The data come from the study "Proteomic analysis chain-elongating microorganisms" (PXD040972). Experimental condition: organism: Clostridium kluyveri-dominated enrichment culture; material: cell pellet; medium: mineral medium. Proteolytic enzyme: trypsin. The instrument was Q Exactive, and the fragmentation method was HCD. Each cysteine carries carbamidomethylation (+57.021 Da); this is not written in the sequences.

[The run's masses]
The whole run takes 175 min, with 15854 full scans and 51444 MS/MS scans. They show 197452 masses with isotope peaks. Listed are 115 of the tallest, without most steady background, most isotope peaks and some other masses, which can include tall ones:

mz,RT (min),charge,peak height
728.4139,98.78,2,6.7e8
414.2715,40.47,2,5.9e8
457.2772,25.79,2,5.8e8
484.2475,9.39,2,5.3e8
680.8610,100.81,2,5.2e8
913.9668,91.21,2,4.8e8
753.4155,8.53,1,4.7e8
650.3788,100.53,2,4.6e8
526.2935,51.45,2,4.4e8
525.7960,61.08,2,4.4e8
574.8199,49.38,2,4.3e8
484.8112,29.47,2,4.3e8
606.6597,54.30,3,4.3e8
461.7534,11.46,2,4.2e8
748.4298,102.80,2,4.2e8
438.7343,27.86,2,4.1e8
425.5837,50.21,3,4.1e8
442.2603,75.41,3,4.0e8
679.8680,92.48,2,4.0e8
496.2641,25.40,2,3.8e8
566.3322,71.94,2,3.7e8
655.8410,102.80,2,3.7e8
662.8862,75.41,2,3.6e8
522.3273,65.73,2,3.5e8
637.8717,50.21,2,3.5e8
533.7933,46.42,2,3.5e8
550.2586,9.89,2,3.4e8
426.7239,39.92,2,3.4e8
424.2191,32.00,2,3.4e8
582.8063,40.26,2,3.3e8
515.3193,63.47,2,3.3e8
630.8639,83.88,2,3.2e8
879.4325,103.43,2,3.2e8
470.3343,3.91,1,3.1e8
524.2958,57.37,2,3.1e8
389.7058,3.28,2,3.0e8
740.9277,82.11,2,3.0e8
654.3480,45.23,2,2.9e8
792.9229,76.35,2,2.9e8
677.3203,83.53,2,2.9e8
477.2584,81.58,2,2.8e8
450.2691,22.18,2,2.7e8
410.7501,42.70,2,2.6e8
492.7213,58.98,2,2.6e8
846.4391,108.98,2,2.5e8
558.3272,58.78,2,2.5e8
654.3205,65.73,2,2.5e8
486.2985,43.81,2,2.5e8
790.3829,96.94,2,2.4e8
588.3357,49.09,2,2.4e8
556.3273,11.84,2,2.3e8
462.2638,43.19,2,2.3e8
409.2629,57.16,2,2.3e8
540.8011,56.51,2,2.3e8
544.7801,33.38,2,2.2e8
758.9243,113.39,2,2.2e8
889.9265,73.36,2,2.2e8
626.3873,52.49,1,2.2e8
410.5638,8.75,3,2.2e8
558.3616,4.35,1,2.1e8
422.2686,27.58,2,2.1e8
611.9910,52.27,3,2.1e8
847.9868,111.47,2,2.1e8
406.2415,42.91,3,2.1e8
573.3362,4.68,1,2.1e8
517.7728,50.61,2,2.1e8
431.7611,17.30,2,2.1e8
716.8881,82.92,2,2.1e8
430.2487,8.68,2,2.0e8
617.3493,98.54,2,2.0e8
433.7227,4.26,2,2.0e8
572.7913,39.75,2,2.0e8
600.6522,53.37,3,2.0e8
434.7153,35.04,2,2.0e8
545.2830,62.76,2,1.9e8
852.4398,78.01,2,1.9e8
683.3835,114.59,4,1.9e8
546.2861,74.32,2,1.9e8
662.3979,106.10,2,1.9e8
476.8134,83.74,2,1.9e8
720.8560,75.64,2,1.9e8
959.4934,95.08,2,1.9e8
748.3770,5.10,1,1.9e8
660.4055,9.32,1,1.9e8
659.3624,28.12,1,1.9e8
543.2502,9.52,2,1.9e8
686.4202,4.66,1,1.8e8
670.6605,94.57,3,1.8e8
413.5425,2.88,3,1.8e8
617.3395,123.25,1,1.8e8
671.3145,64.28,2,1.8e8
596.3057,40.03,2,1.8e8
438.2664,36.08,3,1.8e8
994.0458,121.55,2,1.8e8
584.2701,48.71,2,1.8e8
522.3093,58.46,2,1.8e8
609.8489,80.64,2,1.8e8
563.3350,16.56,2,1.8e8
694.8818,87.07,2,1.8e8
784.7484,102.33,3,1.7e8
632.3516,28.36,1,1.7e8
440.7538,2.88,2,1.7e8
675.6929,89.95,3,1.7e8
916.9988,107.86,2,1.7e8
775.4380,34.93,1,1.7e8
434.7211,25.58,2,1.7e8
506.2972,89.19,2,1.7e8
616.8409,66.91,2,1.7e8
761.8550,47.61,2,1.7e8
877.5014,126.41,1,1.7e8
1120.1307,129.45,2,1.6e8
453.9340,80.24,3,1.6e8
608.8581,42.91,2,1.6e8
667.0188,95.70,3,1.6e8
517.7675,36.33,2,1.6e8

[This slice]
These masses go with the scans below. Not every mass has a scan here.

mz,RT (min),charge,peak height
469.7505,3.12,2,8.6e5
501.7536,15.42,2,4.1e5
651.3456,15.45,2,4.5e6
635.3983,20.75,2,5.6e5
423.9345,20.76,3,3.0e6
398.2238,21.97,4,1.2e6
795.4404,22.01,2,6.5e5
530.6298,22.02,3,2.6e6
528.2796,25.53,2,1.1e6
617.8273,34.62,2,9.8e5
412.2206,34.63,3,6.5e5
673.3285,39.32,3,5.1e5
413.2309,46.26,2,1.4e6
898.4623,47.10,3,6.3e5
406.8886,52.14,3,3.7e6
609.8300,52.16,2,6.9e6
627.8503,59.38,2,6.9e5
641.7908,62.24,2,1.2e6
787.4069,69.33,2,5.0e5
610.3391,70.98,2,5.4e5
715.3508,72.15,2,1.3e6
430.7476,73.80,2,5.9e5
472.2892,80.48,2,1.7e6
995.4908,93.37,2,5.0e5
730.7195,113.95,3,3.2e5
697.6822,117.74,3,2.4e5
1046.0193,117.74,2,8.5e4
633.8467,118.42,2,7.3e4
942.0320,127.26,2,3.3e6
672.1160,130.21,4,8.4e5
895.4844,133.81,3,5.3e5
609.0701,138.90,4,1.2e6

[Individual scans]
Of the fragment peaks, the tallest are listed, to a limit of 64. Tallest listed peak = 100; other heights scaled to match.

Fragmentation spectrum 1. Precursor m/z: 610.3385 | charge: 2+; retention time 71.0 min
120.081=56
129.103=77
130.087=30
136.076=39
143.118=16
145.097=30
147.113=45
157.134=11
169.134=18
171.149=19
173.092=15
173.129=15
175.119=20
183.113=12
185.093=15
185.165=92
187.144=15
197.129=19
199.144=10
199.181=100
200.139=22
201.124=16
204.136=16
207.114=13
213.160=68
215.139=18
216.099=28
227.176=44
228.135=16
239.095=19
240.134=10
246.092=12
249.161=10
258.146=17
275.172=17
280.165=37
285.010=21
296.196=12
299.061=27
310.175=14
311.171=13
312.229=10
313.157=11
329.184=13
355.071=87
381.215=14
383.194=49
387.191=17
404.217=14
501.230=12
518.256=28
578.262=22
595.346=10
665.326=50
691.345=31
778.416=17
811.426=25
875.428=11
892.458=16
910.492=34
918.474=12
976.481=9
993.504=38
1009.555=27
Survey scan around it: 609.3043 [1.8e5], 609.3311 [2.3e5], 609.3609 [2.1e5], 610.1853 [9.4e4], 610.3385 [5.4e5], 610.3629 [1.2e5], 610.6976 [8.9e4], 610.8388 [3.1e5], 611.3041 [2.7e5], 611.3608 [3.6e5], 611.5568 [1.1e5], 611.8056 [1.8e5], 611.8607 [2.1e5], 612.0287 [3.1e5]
Matched peaks: [(147.113, "y1 +K"), (404.217, "y3 +QE"), (518.256, "y4 +N"), (665.326, "y5 +F"), (778.416, "y6 +L"), (892.458, "y7 +N"), (993.504, "y8 +T"), (227.176, "b2 +IL"), (129.103, "y1-H2O"), (130.087, "y1-NH3"), (258.146, "y2-H2O"), (387.191, "y3-NH3"), (501.230, "y4-NH3"), (875.428, "y7-NH3"), (976.481, "y8-NH3"), (199.181, "a2"), (311.171, "internal LTN-H2O"), (329.184, "internal LTN"), (120.081, "imm. F")]
Candidate: ILTNLFNQEK
Probability correct: 99%

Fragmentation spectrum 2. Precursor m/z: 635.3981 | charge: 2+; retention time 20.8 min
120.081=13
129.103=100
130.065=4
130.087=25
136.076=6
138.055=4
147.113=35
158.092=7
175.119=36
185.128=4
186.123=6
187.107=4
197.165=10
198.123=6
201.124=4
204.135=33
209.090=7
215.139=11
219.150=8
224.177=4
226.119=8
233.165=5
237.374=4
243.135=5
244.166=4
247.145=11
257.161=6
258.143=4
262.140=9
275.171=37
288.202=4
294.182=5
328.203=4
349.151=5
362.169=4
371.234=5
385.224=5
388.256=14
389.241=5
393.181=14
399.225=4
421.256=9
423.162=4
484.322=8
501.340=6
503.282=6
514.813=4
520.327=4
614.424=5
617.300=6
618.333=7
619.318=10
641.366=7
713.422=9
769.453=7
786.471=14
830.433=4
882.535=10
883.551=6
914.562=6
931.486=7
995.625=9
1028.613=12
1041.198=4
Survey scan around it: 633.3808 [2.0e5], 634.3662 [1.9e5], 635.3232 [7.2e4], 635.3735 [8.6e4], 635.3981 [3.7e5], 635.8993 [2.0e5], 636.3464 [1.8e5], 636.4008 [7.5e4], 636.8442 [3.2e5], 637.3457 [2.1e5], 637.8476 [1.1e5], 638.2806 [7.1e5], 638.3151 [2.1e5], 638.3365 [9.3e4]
Matched peaks: [(147.113, "y1 +K"), (204.135, "y2 +G"), (275.171, "y3 +A"), (388.256, "y4 +I"), (501.340, "y5 +I"), (614.424, "y6 +I"), (786.471, "y8 +GD"), (914.562, "y9 +K"), (1028.613, "y10 +N"), (514.813, "y10^2+"), (484.322, "b4"), (769.453, "b7 +GDI"), (882.535, "b8 +I"), (995.625, "b9 +I"), (129.103, "y1-H2O"), (130.087, "y1-NH3"), (186.123, "y2-H2O"), (187.107, "y2-NH3"), (257.161, "y3-H2O"), (258.143, "y3-NH3"), (371.234, "y4-NH3"), (224.177, "b2-H2O"), (399.225, "internal GDII")]
Candidate: KINKGDIIIAGK
Probability correct: 99%

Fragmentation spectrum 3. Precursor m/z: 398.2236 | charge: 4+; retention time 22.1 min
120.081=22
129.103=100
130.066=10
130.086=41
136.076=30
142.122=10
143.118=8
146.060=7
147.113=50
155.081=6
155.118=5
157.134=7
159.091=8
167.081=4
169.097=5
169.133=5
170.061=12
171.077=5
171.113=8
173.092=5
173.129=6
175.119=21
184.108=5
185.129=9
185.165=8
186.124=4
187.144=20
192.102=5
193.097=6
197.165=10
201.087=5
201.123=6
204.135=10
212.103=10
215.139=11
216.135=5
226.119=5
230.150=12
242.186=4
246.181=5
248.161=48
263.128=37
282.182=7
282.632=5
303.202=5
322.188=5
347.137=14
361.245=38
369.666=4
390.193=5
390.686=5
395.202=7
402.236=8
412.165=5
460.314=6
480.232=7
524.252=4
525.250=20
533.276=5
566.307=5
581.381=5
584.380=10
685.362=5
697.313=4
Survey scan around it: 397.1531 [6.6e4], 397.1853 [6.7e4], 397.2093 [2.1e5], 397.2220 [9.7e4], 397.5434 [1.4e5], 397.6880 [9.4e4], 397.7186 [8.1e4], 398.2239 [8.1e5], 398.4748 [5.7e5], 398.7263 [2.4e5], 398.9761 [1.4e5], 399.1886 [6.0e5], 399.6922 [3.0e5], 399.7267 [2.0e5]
Matched peaks: [(147.113, "y1 +K"), (248.161, "y2 +T"), (361.245, "y3 +I"), (460.314, "y4 +V"), (242.186, "b2 +KI"), (129.103, "y1-H2O"), (130.086, "y1-NH3"), (230.150, "y2-H2O")]
Candidate: KISKEEAENTVITK
Probability correct: 90%

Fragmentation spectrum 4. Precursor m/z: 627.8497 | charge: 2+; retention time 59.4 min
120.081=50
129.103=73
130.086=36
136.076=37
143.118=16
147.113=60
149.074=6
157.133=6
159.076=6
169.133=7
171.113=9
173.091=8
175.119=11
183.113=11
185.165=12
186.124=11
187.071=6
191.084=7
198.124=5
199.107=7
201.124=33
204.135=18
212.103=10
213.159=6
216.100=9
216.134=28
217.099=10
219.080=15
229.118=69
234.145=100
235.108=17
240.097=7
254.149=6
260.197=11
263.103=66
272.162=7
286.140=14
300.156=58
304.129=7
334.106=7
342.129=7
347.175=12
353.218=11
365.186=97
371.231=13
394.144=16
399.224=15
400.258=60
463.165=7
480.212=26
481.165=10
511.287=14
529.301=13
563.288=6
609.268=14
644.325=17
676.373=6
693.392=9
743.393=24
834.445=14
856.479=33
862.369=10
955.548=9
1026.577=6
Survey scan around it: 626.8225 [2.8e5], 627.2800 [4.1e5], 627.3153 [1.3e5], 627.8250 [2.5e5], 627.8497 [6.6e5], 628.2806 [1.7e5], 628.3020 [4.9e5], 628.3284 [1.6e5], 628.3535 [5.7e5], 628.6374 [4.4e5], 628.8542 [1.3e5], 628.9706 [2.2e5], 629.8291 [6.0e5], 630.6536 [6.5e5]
Matched peaks: [(147.113, "y1 +K"), (204.135, "y2 +G"), (400.258, "y4 +PV"), (529.301, "y5 +E"), (644.325, "y6 +D"), (743.393, "y7 +V"), (856.479, "y8 +I"), (955.548, "y9 +V"), (1026.577, "y10 +A"), (229.118, "b2 +ID"), (300.156, "b3 +A"), (399.224, "b4 +V"), (129.103, "y1-H2O"), (130.086, "y1-NH3"), (186.124, "y2-H2O"), (511.287, "y5-H2O"), (201.124, "a2"), (272.162, "a3"), (371.231, "a4"), (254.149, "internal PVG"), (286.140, "internal DAV"), (342.129, "internal DEP")]
Candidate: IDAVIVDEPVGK
Probability correct: 99%

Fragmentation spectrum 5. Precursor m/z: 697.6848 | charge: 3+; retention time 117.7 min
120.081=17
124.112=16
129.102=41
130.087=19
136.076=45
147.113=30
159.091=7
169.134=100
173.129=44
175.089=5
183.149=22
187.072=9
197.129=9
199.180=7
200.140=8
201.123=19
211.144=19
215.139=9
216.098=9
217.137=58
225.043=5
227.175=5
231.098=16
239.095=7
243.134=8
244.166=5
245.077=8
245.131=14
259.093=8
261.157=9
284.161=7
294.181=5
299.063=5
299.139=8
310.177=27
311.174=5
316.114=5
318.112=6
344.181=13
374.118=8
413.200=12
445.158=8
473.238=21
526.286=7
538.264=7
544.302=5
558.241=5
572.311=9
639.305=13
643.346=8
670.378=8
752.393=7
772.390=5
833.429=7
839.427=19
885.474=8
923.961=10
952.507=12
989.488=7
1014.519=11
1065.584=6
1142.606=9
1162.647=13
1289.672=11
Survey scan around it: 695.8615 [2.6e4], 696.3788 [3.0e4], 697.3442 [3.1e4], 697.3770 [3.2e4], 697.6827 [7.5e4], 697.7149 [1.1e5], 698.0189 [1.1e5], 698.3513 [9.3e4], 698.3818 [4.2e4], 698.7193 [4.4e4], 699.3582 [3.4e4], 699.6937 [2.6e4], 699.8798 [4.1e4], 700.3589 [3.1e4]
Matched peaks: [(147.113, "y1 +K"), (310.177, "y2 +Y"), (473.238, "y3 +Y"), (572.311, "y4 +V"), (643.346, "y5 +A"), (772.390, "y6 +E"), (885.474, "y7 +L"), (1014.519, "y8 +E"), (1142.606, "y9 +K"), (1289.672, "y10 +F"), (923.961, "y15^2+"), (989.488, "y16^2+ +M"), (245.131, "b2 +IM"), (129.102, "y1-H2O"), (130.087, "y1-NH3"), (217.137, "a2"), (316.114, "internal ADE"), (318.112, "internal MAD"), (374.118, "internal DEE"), (445.158, "internal ADEE"), (120.081, "imm. F"), (136.076, "imm. Y")]
Candidate: IMADEELFKELEAVYYK
Probability correct: 99%

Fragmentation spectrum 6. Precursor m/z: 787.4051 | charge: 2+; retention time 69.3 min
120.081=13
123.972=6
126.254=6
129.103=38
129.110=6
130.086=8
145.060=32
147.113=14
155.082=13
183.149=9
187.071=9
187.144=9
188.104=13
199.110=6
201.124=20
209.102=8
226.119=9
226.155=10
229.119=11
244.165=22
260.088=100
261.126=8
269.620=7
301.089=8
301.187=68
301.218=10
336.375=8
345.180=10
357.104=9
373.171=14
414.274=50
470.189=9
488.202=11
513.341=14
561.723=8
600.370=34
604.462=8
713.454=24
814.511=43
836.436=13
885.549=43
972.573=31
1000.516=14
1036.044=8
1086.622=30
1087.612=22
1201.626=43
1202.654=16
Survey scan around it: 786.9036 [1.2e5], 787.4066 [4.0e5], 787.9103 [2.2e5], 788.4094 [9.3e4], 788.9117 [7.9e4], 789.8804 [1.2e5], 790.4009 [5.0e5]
Matched peaks: [(147.113, "y1 +K"), (244.165, "y2 +P"), (301.187, "y3 +G"), (414.274, "y4 +I"), (513.341, "y5 +V"), (600.370, "y6 +S"), (713.454, "y7 +L"), (814.511, "y8 +T"), (885.549, "y9 +A"), (972.573, "y10 +S"), (1086.622, "y11 +N"), (1201.626, "y12 +D"), (145.060, "b2 +SG"), (260.088, "b3 +D"), (373.171, "b4 +L"), (488.202, "b5 +D"), (129.103, "y1-H2O"), (130.086, "y1-NH3"), (226.155, "y2-H2O"), (470.189, "b5-H2O"), (155.082, "internal GP"), (201.124, "internal LS"), (229.119, "internal DL")]
Candidate: SGDLDNSATLSVIGPK
Probability correct: 99%

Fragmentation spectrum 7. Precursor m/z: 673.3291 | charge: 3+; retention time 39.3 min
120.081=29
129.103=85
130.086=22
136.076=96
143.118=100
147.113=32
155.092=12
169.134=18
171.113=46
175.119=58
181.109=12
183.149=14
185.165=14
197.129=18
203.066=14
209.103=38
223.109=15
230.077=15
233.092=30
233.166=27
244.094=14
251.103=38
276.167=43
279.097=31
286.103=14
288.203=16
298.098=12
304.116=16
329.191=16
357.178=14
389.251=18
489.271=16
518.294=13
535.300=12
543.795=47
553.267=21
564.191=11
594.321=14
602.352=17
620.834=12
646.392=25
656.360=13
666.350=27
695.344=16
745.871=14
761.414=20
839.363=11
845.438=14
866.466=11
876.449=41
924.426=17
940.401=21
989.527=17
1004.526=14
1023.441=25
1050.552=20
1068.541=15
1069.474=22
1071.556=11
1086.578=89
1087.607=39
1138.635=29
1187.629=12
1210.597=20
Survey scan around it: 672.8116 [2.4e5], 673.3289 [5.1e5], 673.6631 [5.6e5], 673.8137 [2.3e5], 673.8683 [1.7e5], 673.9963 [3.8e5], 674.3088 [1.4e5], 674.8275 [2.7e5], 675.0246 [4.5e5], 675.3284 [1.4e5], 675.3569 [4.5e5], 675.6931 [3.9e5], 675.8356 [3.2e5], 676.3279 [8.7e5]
Matched peaks: [(175.119, "y1 +R"), (288.203, "y2 +I"), (389.251, "y3 +T"), (518.294, "y4 +E"), (646.392, "y5 +K"), (761.414, "y6 +D"), (876.449, "y7 +D"), (989.527, "y8 +I"), (1086.578, "y9 +P"), (543.795, "y9^2+"), (1187.629, "y10 +T"), (594.321, "y10^2+"), (695.344, "y12^2+ +SD"), (745.871, "y13^2+ +T"), (924.426, "y16^2+ +DNQ"), (171.113, "b2 +AV"), (143.118, "a2"), (286.103, "internal TSD-H2O"), (304.116, "internal TSD")]
Candidate: AVDNQTSDTPIDDKETIR
Probability correct: 99%

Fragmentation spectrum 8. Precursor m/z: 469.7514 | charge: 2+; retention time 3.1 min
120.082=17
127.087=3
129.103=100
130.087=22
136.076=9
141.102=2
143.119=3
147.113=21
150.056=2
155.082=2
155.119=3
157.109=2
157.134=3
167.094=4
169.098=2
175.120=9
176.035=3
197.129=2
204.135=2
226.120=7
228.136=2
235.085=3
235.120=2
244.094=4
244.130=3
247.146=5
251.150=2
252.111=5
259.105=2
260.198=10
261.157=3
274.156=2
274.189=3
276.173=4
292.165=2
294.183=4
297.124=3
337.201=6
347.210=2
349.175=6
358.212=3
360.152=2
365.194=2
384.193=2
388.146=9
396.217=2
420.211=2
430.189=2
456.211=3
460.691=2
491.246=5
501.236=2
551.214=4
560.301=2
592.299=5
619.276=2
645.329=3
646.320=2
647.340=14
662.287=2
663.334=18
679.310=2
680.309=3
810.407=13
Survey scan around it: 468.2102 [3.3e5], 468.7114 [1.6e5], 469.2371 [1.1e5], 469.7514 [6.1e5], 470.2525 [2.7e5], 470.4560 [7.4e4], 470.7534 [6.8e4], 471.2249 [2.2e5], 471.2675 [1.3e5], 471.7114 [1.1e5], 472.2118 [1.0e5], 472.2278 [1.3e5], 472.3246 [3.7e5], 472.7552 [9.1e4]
Matched peaks: [(147.113, "y1 +K"), (349.175, "y3 +SD"), (420.211, "y4 +A"), (491.246, "y5 +A"), (592.299, "y6 +T"), (663.334, "y7 +A"), (396.217, "y8^2+ +K"), (276.173, "b2 +FK"), (347.210, "b3 +A"), (129.103, "y1-H2O"), (130.087, "y1-NH3"), (244.130, "y2-H2O"), (645.329, "y7-H2O"), (120.082, "imm. F")]
Candidate: FKATAASDK
Probability correct: 99%

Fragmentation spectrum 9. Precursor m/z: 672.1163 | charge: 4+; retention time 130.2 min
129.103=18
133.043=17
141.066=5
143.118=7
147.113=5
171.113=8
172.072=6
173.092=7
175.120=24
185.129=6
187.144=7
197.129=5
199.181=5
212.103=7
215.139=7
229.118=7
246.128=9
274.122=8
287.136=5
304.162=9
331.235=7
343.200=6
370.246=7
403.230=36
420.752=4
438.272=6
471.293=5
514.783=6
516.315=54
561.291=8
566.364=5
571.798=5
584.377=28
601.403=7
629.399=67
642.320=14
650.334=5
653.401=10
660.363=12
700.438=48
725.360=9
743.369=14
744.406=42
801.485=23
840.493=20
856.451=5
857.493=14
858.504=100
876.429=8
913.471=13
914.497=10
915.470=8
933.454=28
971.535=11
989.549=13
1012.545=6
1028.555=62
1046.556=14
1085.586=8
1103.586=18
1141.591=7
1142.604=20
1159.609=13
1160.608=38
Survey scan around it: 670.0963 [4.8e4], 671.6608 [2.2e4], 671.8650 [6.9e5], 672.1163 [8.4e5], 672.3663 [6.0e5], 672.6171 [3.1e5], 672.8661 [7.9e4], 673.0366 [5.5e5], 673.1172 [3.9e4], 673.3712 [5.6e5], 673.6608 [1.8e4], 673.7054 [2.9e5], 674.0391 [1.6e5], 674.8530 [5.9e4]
Matched peaks: [(147.113, "y1 +K"), (331.235, "y3 +LA"), (561.291, "y5 +DD"), (660.363, "y6 +V"), (876.429, "y8 +SE"), (933.454, "y9 +G"), (1046.556, "y10 +L"), (1159.609, "y11 +L"), (971.535, "y19^2+"), (642.320, "b6"), (743.369, "b7 +T"), (856.451, "b8 +L"), (913.471, "b9 +G"), (1012.545, "b10 +V"), (1141.591, "b11 +E"), (129.103, "y1-H2O"), (1142.604, "y11-NH3"), (571.798, "y11-NH3^2+"), (725.360, "b7-H2O"), (1160.608, "y11 iso1")]
Candidate: GRELADTLGVELTAVLLGSEVDDLAK via the M+1 peak
Probability correct: 99%

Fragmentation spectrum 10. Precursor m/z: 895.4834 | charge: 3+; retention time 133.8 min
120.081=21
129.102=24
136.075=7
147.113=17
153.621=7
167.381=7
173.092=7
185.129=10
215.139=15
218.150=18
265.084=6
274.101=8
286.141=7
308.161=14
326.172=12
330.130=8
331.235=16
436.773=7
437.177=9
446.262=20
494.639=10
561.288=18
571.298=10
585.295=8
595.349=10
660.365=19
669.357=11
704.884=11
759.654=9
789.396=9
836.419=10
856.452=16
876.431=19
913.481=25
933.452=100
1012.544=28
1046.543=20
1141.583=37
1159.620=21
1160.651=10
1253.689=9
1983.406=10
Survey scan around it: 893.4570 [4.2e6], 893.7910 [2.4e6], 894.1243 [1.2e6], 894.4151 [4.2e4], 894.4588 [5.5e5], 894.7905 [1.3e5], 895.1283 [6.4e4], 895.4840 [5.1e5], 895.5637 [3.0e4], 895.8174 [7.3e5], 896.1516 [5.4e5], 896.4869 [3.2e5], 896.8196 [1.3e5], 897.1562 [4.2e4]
Matched peaks: [(147.113, "y1 +K"), (218.150, "y2 +A"), (331.235, "y3 +L"), (446.262, "y4 +D"), (561.288, "y5 +D"), (789.396, "y7 +EV"), (876.431, "y8 +S"), (933.452, "y9 +G"), (1046.543, "y10 +L"), (1159.620, "y11 +L"), (856.452, "b8"), (913.481, "b9 +G"), (1012.544, "b10 +V"), (1141.583, "b11 +E"), (571.298, "b11^2+"), (129.102, "y1-H2O"), (669.357, "b13-H2O^2+"), (704.884, "b14-H2O^2+"), (173.092, "internal TA"), (185.129, "internal LA"), (215.139, "internal TL"), (286.141, "internal GVE"), (330.130, "internal VDD")]
Candidate: GRELADTLGVELTAVLLGSEVDDLAK
Probability correct: 99%

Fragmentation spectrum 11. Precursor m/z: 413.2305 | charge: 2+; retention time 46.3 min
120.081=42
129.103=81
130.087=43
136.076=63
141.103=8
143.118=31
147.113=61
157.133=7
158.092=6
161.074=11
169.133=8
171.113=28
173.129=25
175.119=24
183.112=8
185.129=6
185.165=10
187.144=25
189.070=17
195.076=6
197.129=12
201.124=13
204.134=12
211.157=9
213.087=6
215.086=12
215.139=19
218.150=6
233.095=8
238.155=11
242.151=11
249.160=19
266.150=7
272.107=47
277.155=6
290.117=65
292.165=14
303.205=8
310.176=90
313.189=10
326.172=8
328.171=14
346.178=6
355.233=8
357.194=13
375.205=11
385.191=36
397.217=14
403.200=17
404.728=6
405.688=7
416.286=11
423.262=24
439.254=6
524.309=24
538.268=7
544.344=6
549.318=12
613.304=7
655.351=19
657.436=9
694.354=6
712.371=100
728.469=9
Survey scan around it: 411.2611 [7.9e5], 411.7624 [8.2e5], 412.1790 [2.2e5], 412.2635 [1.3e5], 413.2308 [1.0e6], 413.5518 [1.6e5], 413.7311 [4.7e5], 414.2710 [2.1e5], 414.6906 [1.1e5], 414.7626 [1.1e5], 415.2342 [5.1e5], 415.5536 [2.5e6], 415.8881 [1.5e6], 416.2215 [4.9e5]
Matched peaks: [(147.113, "y1 +K"), (310.176, "y2 +Y"), (423.262, "y3 +L"), (524.309, "y4 +T"), (655.351, "y5 +M"), (712.371, "y6 +G"), (171.113, "b2 +IG"), (403.200, "b4 +MT"), (129.103, "y1-H2O"), (130.087, "y1-NH3"), (292.165, "y2-H2O"), (694.354, "y6-H2O"), (385.191, "b4-H2O"), (143.118, "a2"), (375.205, "a4"), (161.074, "internal GM-CO"), (187.144, "internal TL-CO"), (189.070, "internal GM"), (197.129, "internal TL-H2O"), (215.086, "internal MT-H2O"), (215.139, "internal TL"), (233.095, "internal MT"), (249.160, "internal LY-CO"), (272.107, "internal GMT-H2O"), (277.155, "internal LY"), (290.117, "internal GMT"), (328.171, "internal MTL-H2O"), (346.178, "internal MTL"), (136.076, "imm. Y")]
Candidate: IGMTLYK
Probability correct: 99%

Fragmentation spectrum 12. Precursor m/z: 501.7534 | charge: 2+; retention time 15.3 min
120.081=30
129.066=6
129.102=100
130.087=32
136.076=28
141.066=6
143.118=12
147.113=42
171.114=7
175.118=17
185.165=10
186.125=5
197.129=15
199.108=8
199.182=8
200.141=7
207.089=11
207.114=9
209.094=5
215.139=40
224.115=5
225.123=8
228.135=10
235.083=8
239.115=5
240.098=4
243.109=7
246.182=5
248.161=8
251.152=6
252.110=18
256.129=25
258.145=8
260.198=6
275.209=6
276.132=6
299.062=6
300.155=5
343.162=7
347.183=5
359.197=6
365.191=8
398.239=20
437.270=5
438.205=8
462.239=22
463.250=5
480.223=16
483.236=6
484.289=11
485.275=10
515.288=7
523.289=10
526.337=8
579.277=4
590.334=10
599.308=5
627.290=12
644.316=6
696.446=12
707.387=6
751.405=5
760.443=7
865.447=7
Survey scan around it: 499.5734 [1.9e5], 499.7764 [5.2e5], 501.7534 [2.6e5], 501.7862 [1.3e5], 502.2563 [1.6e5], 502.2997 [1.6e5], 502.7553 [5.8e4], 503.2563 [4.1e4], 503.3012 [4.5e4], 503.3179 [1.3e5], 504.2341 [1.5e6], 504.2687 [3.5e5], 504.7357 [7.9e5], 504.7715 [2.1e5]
Matched peaks: [(147.113, "y1 +K"), (248.161, "y2 +T"), (523.289, "y4 +FQ"), (751.405, "y6 +LD"), (865.447, "y7 +N"), (252.110, "b2 +HN"), (365.191, "b3 +L"), (480.223, "b4 +D"), (627.290, "b5 +F"), (129.102, "y1-H2O"), (130.087, "y1-NH3"), (359.197, "y3-NH3"), (235.083, "b2-NH3"), (347.183, "b3-H2O"), (224.115, "a2"), (343.162, "internal NLD"), (120.081, "imm. F")]
Candidate: HNLDFQTK
Probability correct: 99%

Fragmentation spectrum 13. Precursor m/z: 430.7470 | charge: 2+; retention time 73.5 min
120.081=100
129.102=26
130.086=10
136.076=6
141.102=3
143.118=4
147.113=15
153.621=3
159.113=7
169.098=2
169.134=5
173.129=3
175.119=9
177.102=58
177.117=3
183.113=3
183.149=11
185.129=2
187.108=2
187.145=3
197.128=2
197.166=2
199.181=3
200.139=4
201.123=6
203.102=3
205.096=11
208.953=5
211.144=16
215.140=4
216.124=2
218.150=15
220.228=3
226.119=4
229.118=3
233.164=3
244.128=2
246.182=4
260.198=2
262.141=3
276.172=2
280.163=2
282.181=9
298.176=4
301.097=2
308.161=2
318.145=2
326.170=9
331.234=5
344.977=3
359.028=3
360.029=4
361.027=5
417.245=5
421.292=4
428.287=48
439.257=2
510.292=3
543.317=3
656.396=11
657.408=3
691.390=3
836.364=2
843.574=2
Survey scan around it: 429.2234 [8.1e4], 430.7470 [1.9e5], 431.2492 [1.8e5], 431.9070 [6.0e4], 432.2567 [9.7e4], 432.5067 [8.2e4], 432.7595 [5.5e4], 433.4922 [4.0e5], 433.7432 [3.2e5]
Matched peaks: [(147.113, "y1 +K"), (218.150, "y2 +A"), (331.234, "y3 +L"), (428.287, "y4 +P"), (543.317, "y5 +D"), (656.396, "y6 +L"), (205.096, "b2 +GF"), (129.102, "y1-H2O"), (130.086, "y1-NH3"), (200.139, "y2-H2O"), (201.123, "y2-NH3"), (177.102, "a2"), (183.149, "internal PL-CO"), (185.129, "internal LA"), (211.144, "internal PL"), (229.118, "internal LD"), (282.181, "internal PLA"), (326.170, "internal LDP"), (439.257, "internal LDPL"), (120.081, "imm. F")]
Candidate: GFLDPLAK
Probability correct: 99%

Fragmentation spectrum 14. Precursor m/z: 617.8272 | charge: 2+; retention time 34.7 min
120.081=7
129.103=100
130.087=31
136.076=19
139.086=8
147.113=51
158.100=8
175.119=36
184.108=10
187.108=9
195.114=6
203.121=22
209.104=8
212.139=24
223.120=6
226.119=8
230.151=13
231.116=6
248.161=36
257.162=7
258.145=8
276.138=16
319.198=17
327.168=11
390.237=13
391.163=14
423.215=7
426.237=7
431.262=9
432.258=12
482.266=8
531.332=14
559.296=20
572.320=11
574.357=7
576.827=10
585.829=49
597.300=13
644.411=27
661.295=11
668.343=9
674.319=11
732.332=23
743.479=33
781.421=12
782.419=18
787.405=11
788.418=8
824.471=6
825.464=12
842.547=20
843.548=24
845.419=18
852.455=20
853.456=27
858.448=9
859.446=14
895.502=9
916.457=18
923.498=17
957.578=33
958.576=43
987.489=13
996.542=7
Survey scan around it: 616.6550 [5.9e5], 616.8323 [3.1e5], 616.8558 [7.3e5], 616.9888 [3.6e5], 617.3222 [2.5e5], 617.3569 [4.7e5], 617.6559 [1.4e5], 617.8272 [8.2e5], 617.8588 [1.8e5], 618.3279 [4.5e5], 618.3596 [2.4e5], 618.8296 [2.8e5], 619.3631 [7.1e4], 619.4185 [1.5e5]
Matched peaks: [(147.113, "y1 +K"), (248.161, "y2 +T"), (319.198, "y3 +A"), (390.237, "y4 +A"), (574.357, "y6 +AL"), (661.295, "b5"), (732.332, "b6 +A"), (845.419, "b7 +L"), (423.215, "b7^2+"), (916.457, "b8 +A"), (987.489, "b9 +A"), (129.103, "y1-H2O"), (130.087, "y1-NH3"), (230.151, "y2-H2O"), (597.300, "b5-CH4SO"), (781.421, "b7-CH4SO"), (852.455, "b8-CH4SO"), (923.498, "b9-CH4SO"), (585.829, "precursor-CH4SO^2+")]
Candidate: M[+15.9949]RIEDALAATK
Probability correct: 99%

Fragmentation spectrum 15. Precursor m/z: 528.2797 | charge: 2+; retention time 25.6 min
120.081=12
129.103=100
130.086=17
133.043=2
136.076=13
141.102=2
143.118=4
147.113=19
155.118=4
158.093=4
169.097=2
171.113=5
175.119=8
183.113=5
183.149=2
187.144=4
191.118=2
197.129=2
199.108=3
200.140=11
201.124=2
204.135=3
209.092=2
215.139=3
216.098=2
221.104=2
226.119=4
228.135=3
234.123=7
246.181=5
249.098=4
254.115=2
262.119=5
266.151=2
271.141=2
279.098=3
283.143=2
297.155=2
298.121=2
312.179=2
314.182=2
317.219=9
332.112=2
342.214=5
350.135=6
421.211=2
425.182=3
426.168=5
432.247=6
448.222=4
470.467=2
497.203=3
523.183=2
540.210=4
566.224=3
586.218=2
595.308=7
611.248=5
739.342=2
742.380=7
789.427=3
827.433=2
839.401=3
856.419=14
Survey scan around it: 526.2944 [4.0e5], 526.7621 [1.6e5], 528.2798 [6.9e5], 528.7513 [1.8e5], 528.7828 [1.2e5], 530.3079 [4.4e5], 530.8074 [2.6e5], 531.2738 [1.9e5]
Matched peaks: [(147.113, "y1 +K"), (246.181, "y2 +V"), (317.219, "y3 +A"), (432.247, "y4 +D"), (595.308, "y5 +Y"), (742.380, "y6 +F"), (856.419, "y7 +N"), (200.140, "b2 +AK"), (314.182, "b3 +N"), (739.342, "b6 +FYD"), (129.103, "y1-H2O"), (130.086, "y1-NH3"), (839.401, "y7-NH3"), (183.113, "b2-NH3"), (297.155, "b3-NH3"), (350.135, "internal YDA"), (425.182, "internal NFY"), (426.168, "internal FYD"), (497.203, "internal FYDA"), (540.210, "internal NFYD"), (120.081, "imm. F"), (136.076, "imm. Y")]
Candidate: AKNFYDAVK
Probability correct: 99%

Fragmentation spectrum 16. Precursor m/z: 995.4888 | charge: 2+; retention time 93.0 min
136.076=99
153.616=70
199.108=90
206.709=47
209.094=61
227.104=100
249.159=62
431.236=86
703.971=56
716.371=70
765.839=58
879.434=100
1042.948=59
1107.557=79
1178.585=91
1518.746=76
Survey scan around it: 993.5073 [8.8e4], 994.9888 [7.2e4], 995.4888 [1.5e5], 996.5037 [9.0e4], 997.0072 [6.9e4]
Matched peaks: [(431.236, "y3 +QQR"), (716.371, "y6 +GID"), (879.434, "y7 +Y"), (1107.557, "y9 +LD"), (1178.585, "y10 +A"), (1518.746, "y14"), (199.108, "internal PT"), (209.094, "internal PE-H2O"), (227.104, "internal PE"), (136.076, "imm. Y")]
Candidate: LMPEPTAAALDYGIDQQR via the M+1 peak
Probability correct: 90%

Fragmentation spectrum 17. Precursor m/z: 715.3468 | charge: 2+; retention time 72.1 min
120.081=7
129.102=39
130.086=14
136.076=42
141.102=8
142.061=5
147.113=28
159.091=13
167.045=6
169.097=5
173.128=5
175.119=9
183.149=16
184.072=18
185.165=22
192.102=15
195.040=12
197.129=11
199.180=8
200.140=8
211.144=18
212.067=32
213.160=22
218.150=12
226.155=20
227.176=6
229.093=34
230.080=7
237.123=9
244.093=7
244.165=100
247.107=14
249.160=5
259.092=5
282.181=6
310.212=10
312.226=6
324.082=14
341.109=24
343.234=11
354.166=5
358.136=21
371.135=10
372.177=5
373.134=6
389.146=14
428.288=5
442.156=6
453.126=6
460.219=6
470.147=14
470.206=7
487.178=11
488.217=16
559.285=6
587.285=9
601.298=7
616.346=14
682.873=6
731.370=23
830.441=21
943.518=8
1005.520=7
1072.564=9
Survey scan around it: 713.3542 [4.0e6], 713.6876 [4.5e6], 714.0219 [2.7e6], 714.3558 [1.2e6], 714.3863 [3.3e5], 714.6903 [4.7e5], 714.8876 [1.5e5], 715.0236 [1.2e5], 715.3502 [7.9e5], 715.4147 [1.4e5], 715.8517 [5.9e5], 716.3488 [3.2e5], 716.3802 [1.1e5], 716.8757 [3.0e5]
Matched peaks: [(147.113, "y1 +K"), (244.165, "y2 +P"), (343.234, "y3 +V"), (616.346, "y5 +SW"), (731.370, "y6 +N[+0.9840]"), (830.441, "y7 +V"), (943.518, "y8 +L"), (1072.564, "y9 +E"), (229.093, "b2 +NN"), (358.136, "b3 +E"), (487.178, "b4 +E"), (129.102, "y1-H2O"), (130.086, "y1-NH3"), (226.155, "y2-H2O"), (212.067, "b2-NH3"), (341.109, "b3-NH3"), (470.147, "b4-NH3"), (185.165, "internal LV-CO"), (197.129, "internal VP"), (213.160, "internal LV"), (244.093, "internal NE"), (259.092, "internal EE"), (354.166, "internal EEL-H2O"), (371.135, "internal N[+0.9840]SW-H2O"), (372.177, "internal EEL"), (373.134, "internal NEE"), (389.146, "internal N[+0.9840]SW"), (488.217, "internal VN[+0.9840]SW"), (159.091, "imm. W")]
Candidate: NNEELVN[+0.9840]SWVPK
Probability correct: 99%

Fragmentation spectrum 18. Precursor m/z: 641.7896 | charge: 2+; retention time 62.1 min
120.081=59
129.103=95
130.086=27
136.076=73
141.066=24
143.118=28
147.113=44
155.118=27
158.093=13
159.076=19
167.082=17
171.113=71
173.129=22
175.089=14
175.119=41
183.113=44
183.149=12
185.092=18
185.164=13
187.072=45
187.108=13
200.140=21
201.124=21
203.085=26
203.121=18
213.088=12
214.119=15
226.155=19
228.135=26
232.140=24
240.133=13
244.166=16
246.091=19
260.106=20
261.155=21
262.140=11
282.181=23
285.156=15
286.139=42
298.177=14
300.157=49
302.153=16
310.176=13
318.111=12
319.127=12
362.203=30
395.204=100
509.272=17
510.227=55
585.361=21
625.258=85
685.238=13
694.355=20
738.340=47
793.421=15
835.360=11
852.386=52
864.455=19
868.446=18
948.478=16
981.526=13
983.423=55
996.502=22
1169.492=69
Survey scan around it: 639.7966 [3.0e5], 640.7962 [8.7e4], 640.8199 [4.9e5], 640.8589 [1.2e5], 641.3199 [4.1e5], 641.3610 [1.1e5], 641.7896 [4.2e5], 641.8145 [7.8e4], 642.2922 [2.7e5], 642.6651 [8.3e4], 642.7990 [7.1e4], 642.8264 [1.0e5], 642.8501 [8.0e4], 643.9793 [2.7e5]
Matched peaks: [(175.119, "y1 +R"), (232.140, "y2 +G"), (395.204, "y3 +Y"), (510.227, "y4 +D"), (625.258, "y5 +D"), (738.340, "y6 +I"), (852.386, "y7 +N"), (983.423, "y8 +M"), (1169.492, "y10 +GE"), (171.113, "b2 +IG"), (300.157, "b3 +E"), (158.093, "y1-NH3"), (835.360, "y7-NH3"), (143.118, "a2"), (159.076, "internal GE-CO"), (187.072, "internal GE"), (200.140, "internal NI-CO"), (228.135, "internal NI"), (246.091, "internal MN"), (318.111, "internal GEM"), (136.076, "imm. Y")]
Candidate: IGEMNIDDYGR
Probability correct: 99%

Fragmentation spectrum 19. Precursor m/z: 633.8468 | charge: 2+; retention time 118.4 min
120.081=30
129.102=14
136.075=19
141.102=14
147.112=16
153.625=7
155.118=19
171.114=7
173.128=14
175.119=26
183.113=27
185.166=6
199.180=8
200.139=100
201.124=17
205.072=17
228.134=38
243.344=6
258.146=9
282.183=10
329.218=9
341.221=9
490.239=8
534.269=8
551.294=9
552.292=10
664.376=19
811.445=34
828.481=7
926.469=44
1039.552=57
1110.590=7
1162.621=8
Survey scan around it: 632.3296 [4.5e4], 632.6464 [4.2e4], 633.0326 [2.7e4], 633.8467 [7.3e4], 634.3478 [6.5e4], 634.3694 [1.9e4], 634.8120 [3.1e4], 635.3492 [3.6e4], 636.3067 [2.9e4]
Matched peaks: [(175.119, "y1 +R"), (551.294, "y4 +NVY"), (664.376, "y5 +L"), (811.445, "y6 +F"), (926.469, "y7 +D"), (1039.552, "y8 +L"), (228.134, "b2 +NL"), (341.221, "b3 +L"), (534.269, "y4-NH3"), (200.139, "a2"), (120.081, "imm. F"), (136.075, "imm. Y")]
Candidate: NLLDFLNVYR
Probability correct: 98%

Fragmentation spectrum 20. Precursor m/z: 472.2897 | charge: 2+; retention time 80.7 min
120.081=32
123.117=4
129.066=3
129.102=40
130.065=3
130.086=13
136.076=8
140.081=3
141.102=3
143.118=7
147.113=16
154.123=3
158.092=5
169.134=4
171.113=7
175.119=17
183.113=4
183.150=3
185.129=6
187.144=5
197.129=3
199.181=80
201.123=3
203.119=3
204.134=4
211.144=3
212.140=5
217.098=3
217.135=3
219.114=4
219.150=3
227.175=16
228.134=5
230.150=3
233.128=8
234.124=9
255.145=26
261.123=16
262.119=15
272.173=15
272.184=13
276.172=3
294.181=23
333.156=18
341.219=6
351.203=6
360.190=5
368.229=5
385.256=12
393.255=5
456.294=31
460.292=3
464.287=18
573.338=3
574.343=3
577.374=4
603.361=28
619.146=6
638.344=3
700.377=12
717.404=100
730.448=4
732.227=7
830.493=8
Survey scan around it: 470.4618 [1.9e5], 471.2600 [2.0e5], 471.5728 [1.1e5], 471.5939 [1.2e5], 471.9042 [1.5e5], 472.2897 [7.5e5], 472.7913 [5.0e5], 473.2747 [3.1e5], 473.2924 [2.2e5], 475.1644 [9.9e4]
Matched peaks: [(175.119, "y1 +R"), (272.173, "y2 +P"), (385.256, "y3 +L"), (456.294, "y4 +A"), (603.361, "y5 +F"), (717.404, "y6 +N"), (830.493, "y7 +I"), (227.175, "b2 +LI"), (341.219, "b3 +N"), (158.092, "y1-NH3"), (255.145, "y2-NH3"), (368.229, "y3-NH3"), (700.377, "y6-NH3"), (199.181, "a2"), (183.150, "internal LP-CO"), (185.129, "internal AL"), (211.144, "internal LP"), (219.114, "internal FA"), (228.134, "internal IN"), (234.124, "internal NF-CO"), (262.119, "internal NF"), (333.156, "internal NFA"), (120.081, "imm. F")]
Candidate: LINFALPR
Probability correct: 99%

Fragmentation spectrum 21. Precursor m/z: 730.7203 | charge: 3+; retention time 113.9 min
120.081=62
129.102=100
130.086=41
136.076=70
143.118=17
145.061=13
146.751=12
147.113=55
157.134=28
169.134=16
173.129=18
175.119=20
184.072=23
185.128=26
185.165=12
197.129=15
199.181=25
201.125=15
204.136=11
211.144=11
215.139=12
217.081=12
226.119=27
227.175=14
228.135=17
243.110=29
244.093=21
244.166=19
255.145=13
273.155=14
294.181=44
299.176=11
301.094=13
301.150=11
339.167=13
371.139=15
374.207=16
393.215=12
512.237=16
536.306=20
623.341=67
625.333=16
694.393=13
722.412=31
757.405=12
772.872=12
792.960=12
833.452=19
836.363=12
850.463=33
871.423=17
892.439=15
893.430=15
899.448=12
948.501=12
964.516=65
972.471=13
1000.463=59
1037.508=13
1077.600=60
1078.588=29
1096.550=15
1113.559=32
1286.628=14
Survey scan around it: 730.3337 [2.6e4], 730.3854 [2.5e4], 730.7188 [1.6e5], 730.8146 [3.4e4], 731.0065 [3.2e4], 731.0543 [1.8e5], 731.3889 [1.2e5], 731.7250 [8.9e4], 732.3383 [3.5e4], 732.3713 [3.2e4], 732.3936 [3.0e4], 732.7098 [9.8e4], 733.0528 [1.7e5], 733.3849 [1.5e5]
Matched peaks: [(147.113, "y1 +K"), (294.181, "y2 +F"), (204.136, "y3^2+ +L"), (536.306, "y4 +E"), (623.341, "y5 +S"), (722.412, "y6 +V"), (850.463, "y7 +Q"), (964.516, "y8 +N"), (1077.600, "y9 +I"), (145.061, "b2 +GS"), (301.150, "b4 +GV"), (871.423, "b9"), (1000.463, "b10 +E"), (1113.559, "b11 +I"), (892.439, "b17^2+"), (129.102, "y1-H2O"), (130.086, "y1-NH3"), (833.452, "y7-NH3"), (184.072, "b3-H2O"), (625.333, "b7-H2O"), (273.155, "a4"), (972.471, "a10"), (199.181, "internal II-CO"), (217.081, "internal SE"), (227.175, "internal II"), (228.135, "internal IN"), (243.110, "internal NQ"), (244.093, "internal NE"), (120.081, "imm. F")]
Candidate: GSGVDKVNNEIINQVSELFK
Probability correct: 99%

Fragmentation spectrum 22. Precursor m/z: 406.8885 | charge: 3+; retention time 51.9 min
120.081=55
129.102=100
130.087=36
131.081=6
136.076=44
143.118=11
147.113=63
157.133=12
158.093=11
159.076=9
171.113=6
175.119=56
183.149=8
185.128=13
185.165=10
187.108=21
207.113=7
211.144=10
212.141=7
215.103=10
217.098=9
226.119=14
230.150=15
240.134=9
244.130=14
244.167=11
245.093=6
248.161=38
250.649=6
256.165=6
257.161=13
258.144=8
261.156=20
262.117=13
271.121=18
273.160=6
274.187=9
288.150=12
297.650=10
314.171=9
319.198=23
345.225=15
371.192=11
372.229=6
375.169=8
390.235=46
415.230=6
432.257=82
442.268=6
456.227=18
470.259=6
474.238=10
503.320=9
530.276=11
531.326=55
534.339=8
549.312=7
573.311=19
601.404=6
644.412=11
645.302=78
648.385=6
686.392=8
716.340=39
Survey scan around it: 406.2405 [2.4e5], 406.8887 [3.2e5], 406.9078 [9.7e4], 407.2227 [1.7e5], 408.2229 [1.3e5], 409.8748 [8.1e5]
Compared with scan 14, the neutral mass is about 16.00 Da lighter. Recurring here: scan 14's y1, y2, y3 and y4. Moved by the same mass: scan 14's b5 to 645.302, b6 to 716.340.
Matched peaks: [(147.113, "y1 +K"), (248.161, "y2 +T"), (319.198, "y3 +A"), (390.235, "y4 +A"), (503.320, "y5 +L"), (288.150, "b2 +MR"), (530.276, "b4 +IE"), (645.302, "b5 +D"), (716.340, "b6 +A"), (129.102, "y1-H2O"), (130.087, "y1-NH3"), (230.150, "y2-H2O"), (187.108, "y4-NH3^2+"), (271.121, "b2-NH3"), (226.119, "internal AAT-H2O"), (244.130, "internal AAT"), (256.165, "internal ALA"), (371.192, "internal DALA")]
Candidate: MRIEDALAATK
Probability correct: 99%

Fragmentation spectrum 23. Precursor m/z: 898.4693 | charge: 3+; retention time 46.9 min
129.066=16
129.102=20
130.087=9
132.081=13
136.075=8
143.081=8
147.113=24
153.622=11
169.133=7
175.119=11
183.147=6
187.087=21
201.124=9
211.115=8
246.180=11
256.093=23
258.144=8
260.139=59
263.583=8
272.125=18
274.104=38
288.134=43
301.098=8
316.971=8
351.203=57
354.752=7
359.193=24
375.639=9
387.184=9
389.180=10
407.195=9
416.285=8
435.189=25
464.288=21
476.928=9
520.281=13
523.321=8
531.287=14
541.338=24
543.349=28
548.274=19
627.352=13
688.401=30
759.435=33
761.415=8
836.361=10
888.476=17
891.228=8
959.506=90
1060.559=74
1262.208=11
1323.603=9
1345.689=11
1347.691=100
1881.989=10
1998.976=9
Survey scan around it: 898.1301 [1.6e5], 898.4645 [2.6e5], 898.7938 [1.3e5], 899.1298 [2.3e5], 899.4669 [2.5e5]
Matched peaks: none made
Candidate: none found

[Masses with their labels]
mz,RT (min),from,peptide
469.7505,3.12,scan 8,FKATAASDK
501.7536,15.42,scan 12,HNLDFQTK
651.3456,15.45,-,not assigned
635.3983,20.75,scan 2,KINKGDIIIAGK
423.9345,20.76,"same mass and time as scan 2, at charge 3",KINKGDIIIAGK
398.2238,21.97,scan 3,KISKEEAENTVITK
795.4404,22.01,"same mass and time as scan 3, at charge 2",KISKEEAENTVITK
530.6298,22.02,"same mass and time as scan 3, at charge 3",KISKEEAENTVITK
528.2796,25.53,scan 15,AKNFYDAVK
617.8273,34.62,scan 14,M[+15.9949]RIEDALAATK
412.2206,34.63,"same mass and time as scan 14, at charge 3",M[+15.9949]RIEDALAATK
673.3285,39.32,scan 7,AVDNQTSDTPIDDKETIR
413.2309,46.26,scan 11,IGMTLYK
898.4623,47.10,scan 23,not assigned
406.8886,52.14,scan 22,MRIEDALAATK
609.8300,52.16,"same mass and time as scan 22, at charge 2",MRIEDALAATK
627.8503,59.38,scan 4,IDAVIVDEPVGK
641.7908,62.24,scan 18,IGEMNIDDYGR
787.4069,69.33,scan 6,SGDLDNSATLSVIGPK
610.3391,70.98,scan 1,ILTNLFNQEK
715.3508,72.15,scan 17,NNEELVN[+0.9840]SWVPK
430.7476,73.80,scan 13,GFLDPLAK
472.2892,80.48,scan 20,LINFALPR
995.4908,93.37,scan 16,LMPEPTAAALDYGIDQQR via the M+1 peak
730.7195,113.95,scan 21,GSGVDKVNNEIINQVSELFK
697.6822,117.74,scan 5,IMADEELFKELEAVYYK
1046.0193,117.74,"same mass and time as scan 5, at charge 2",IMADEELFKELEAVYYK
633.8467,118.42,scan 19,NLLDFLNVYR
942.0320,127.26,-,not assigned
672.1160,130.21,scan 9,GRELADTLGVELTAVLLGSEVDDLAK via the M+1 peak
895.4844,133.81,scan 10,GRELADTLGVELTAVLLGSEVDDLAK
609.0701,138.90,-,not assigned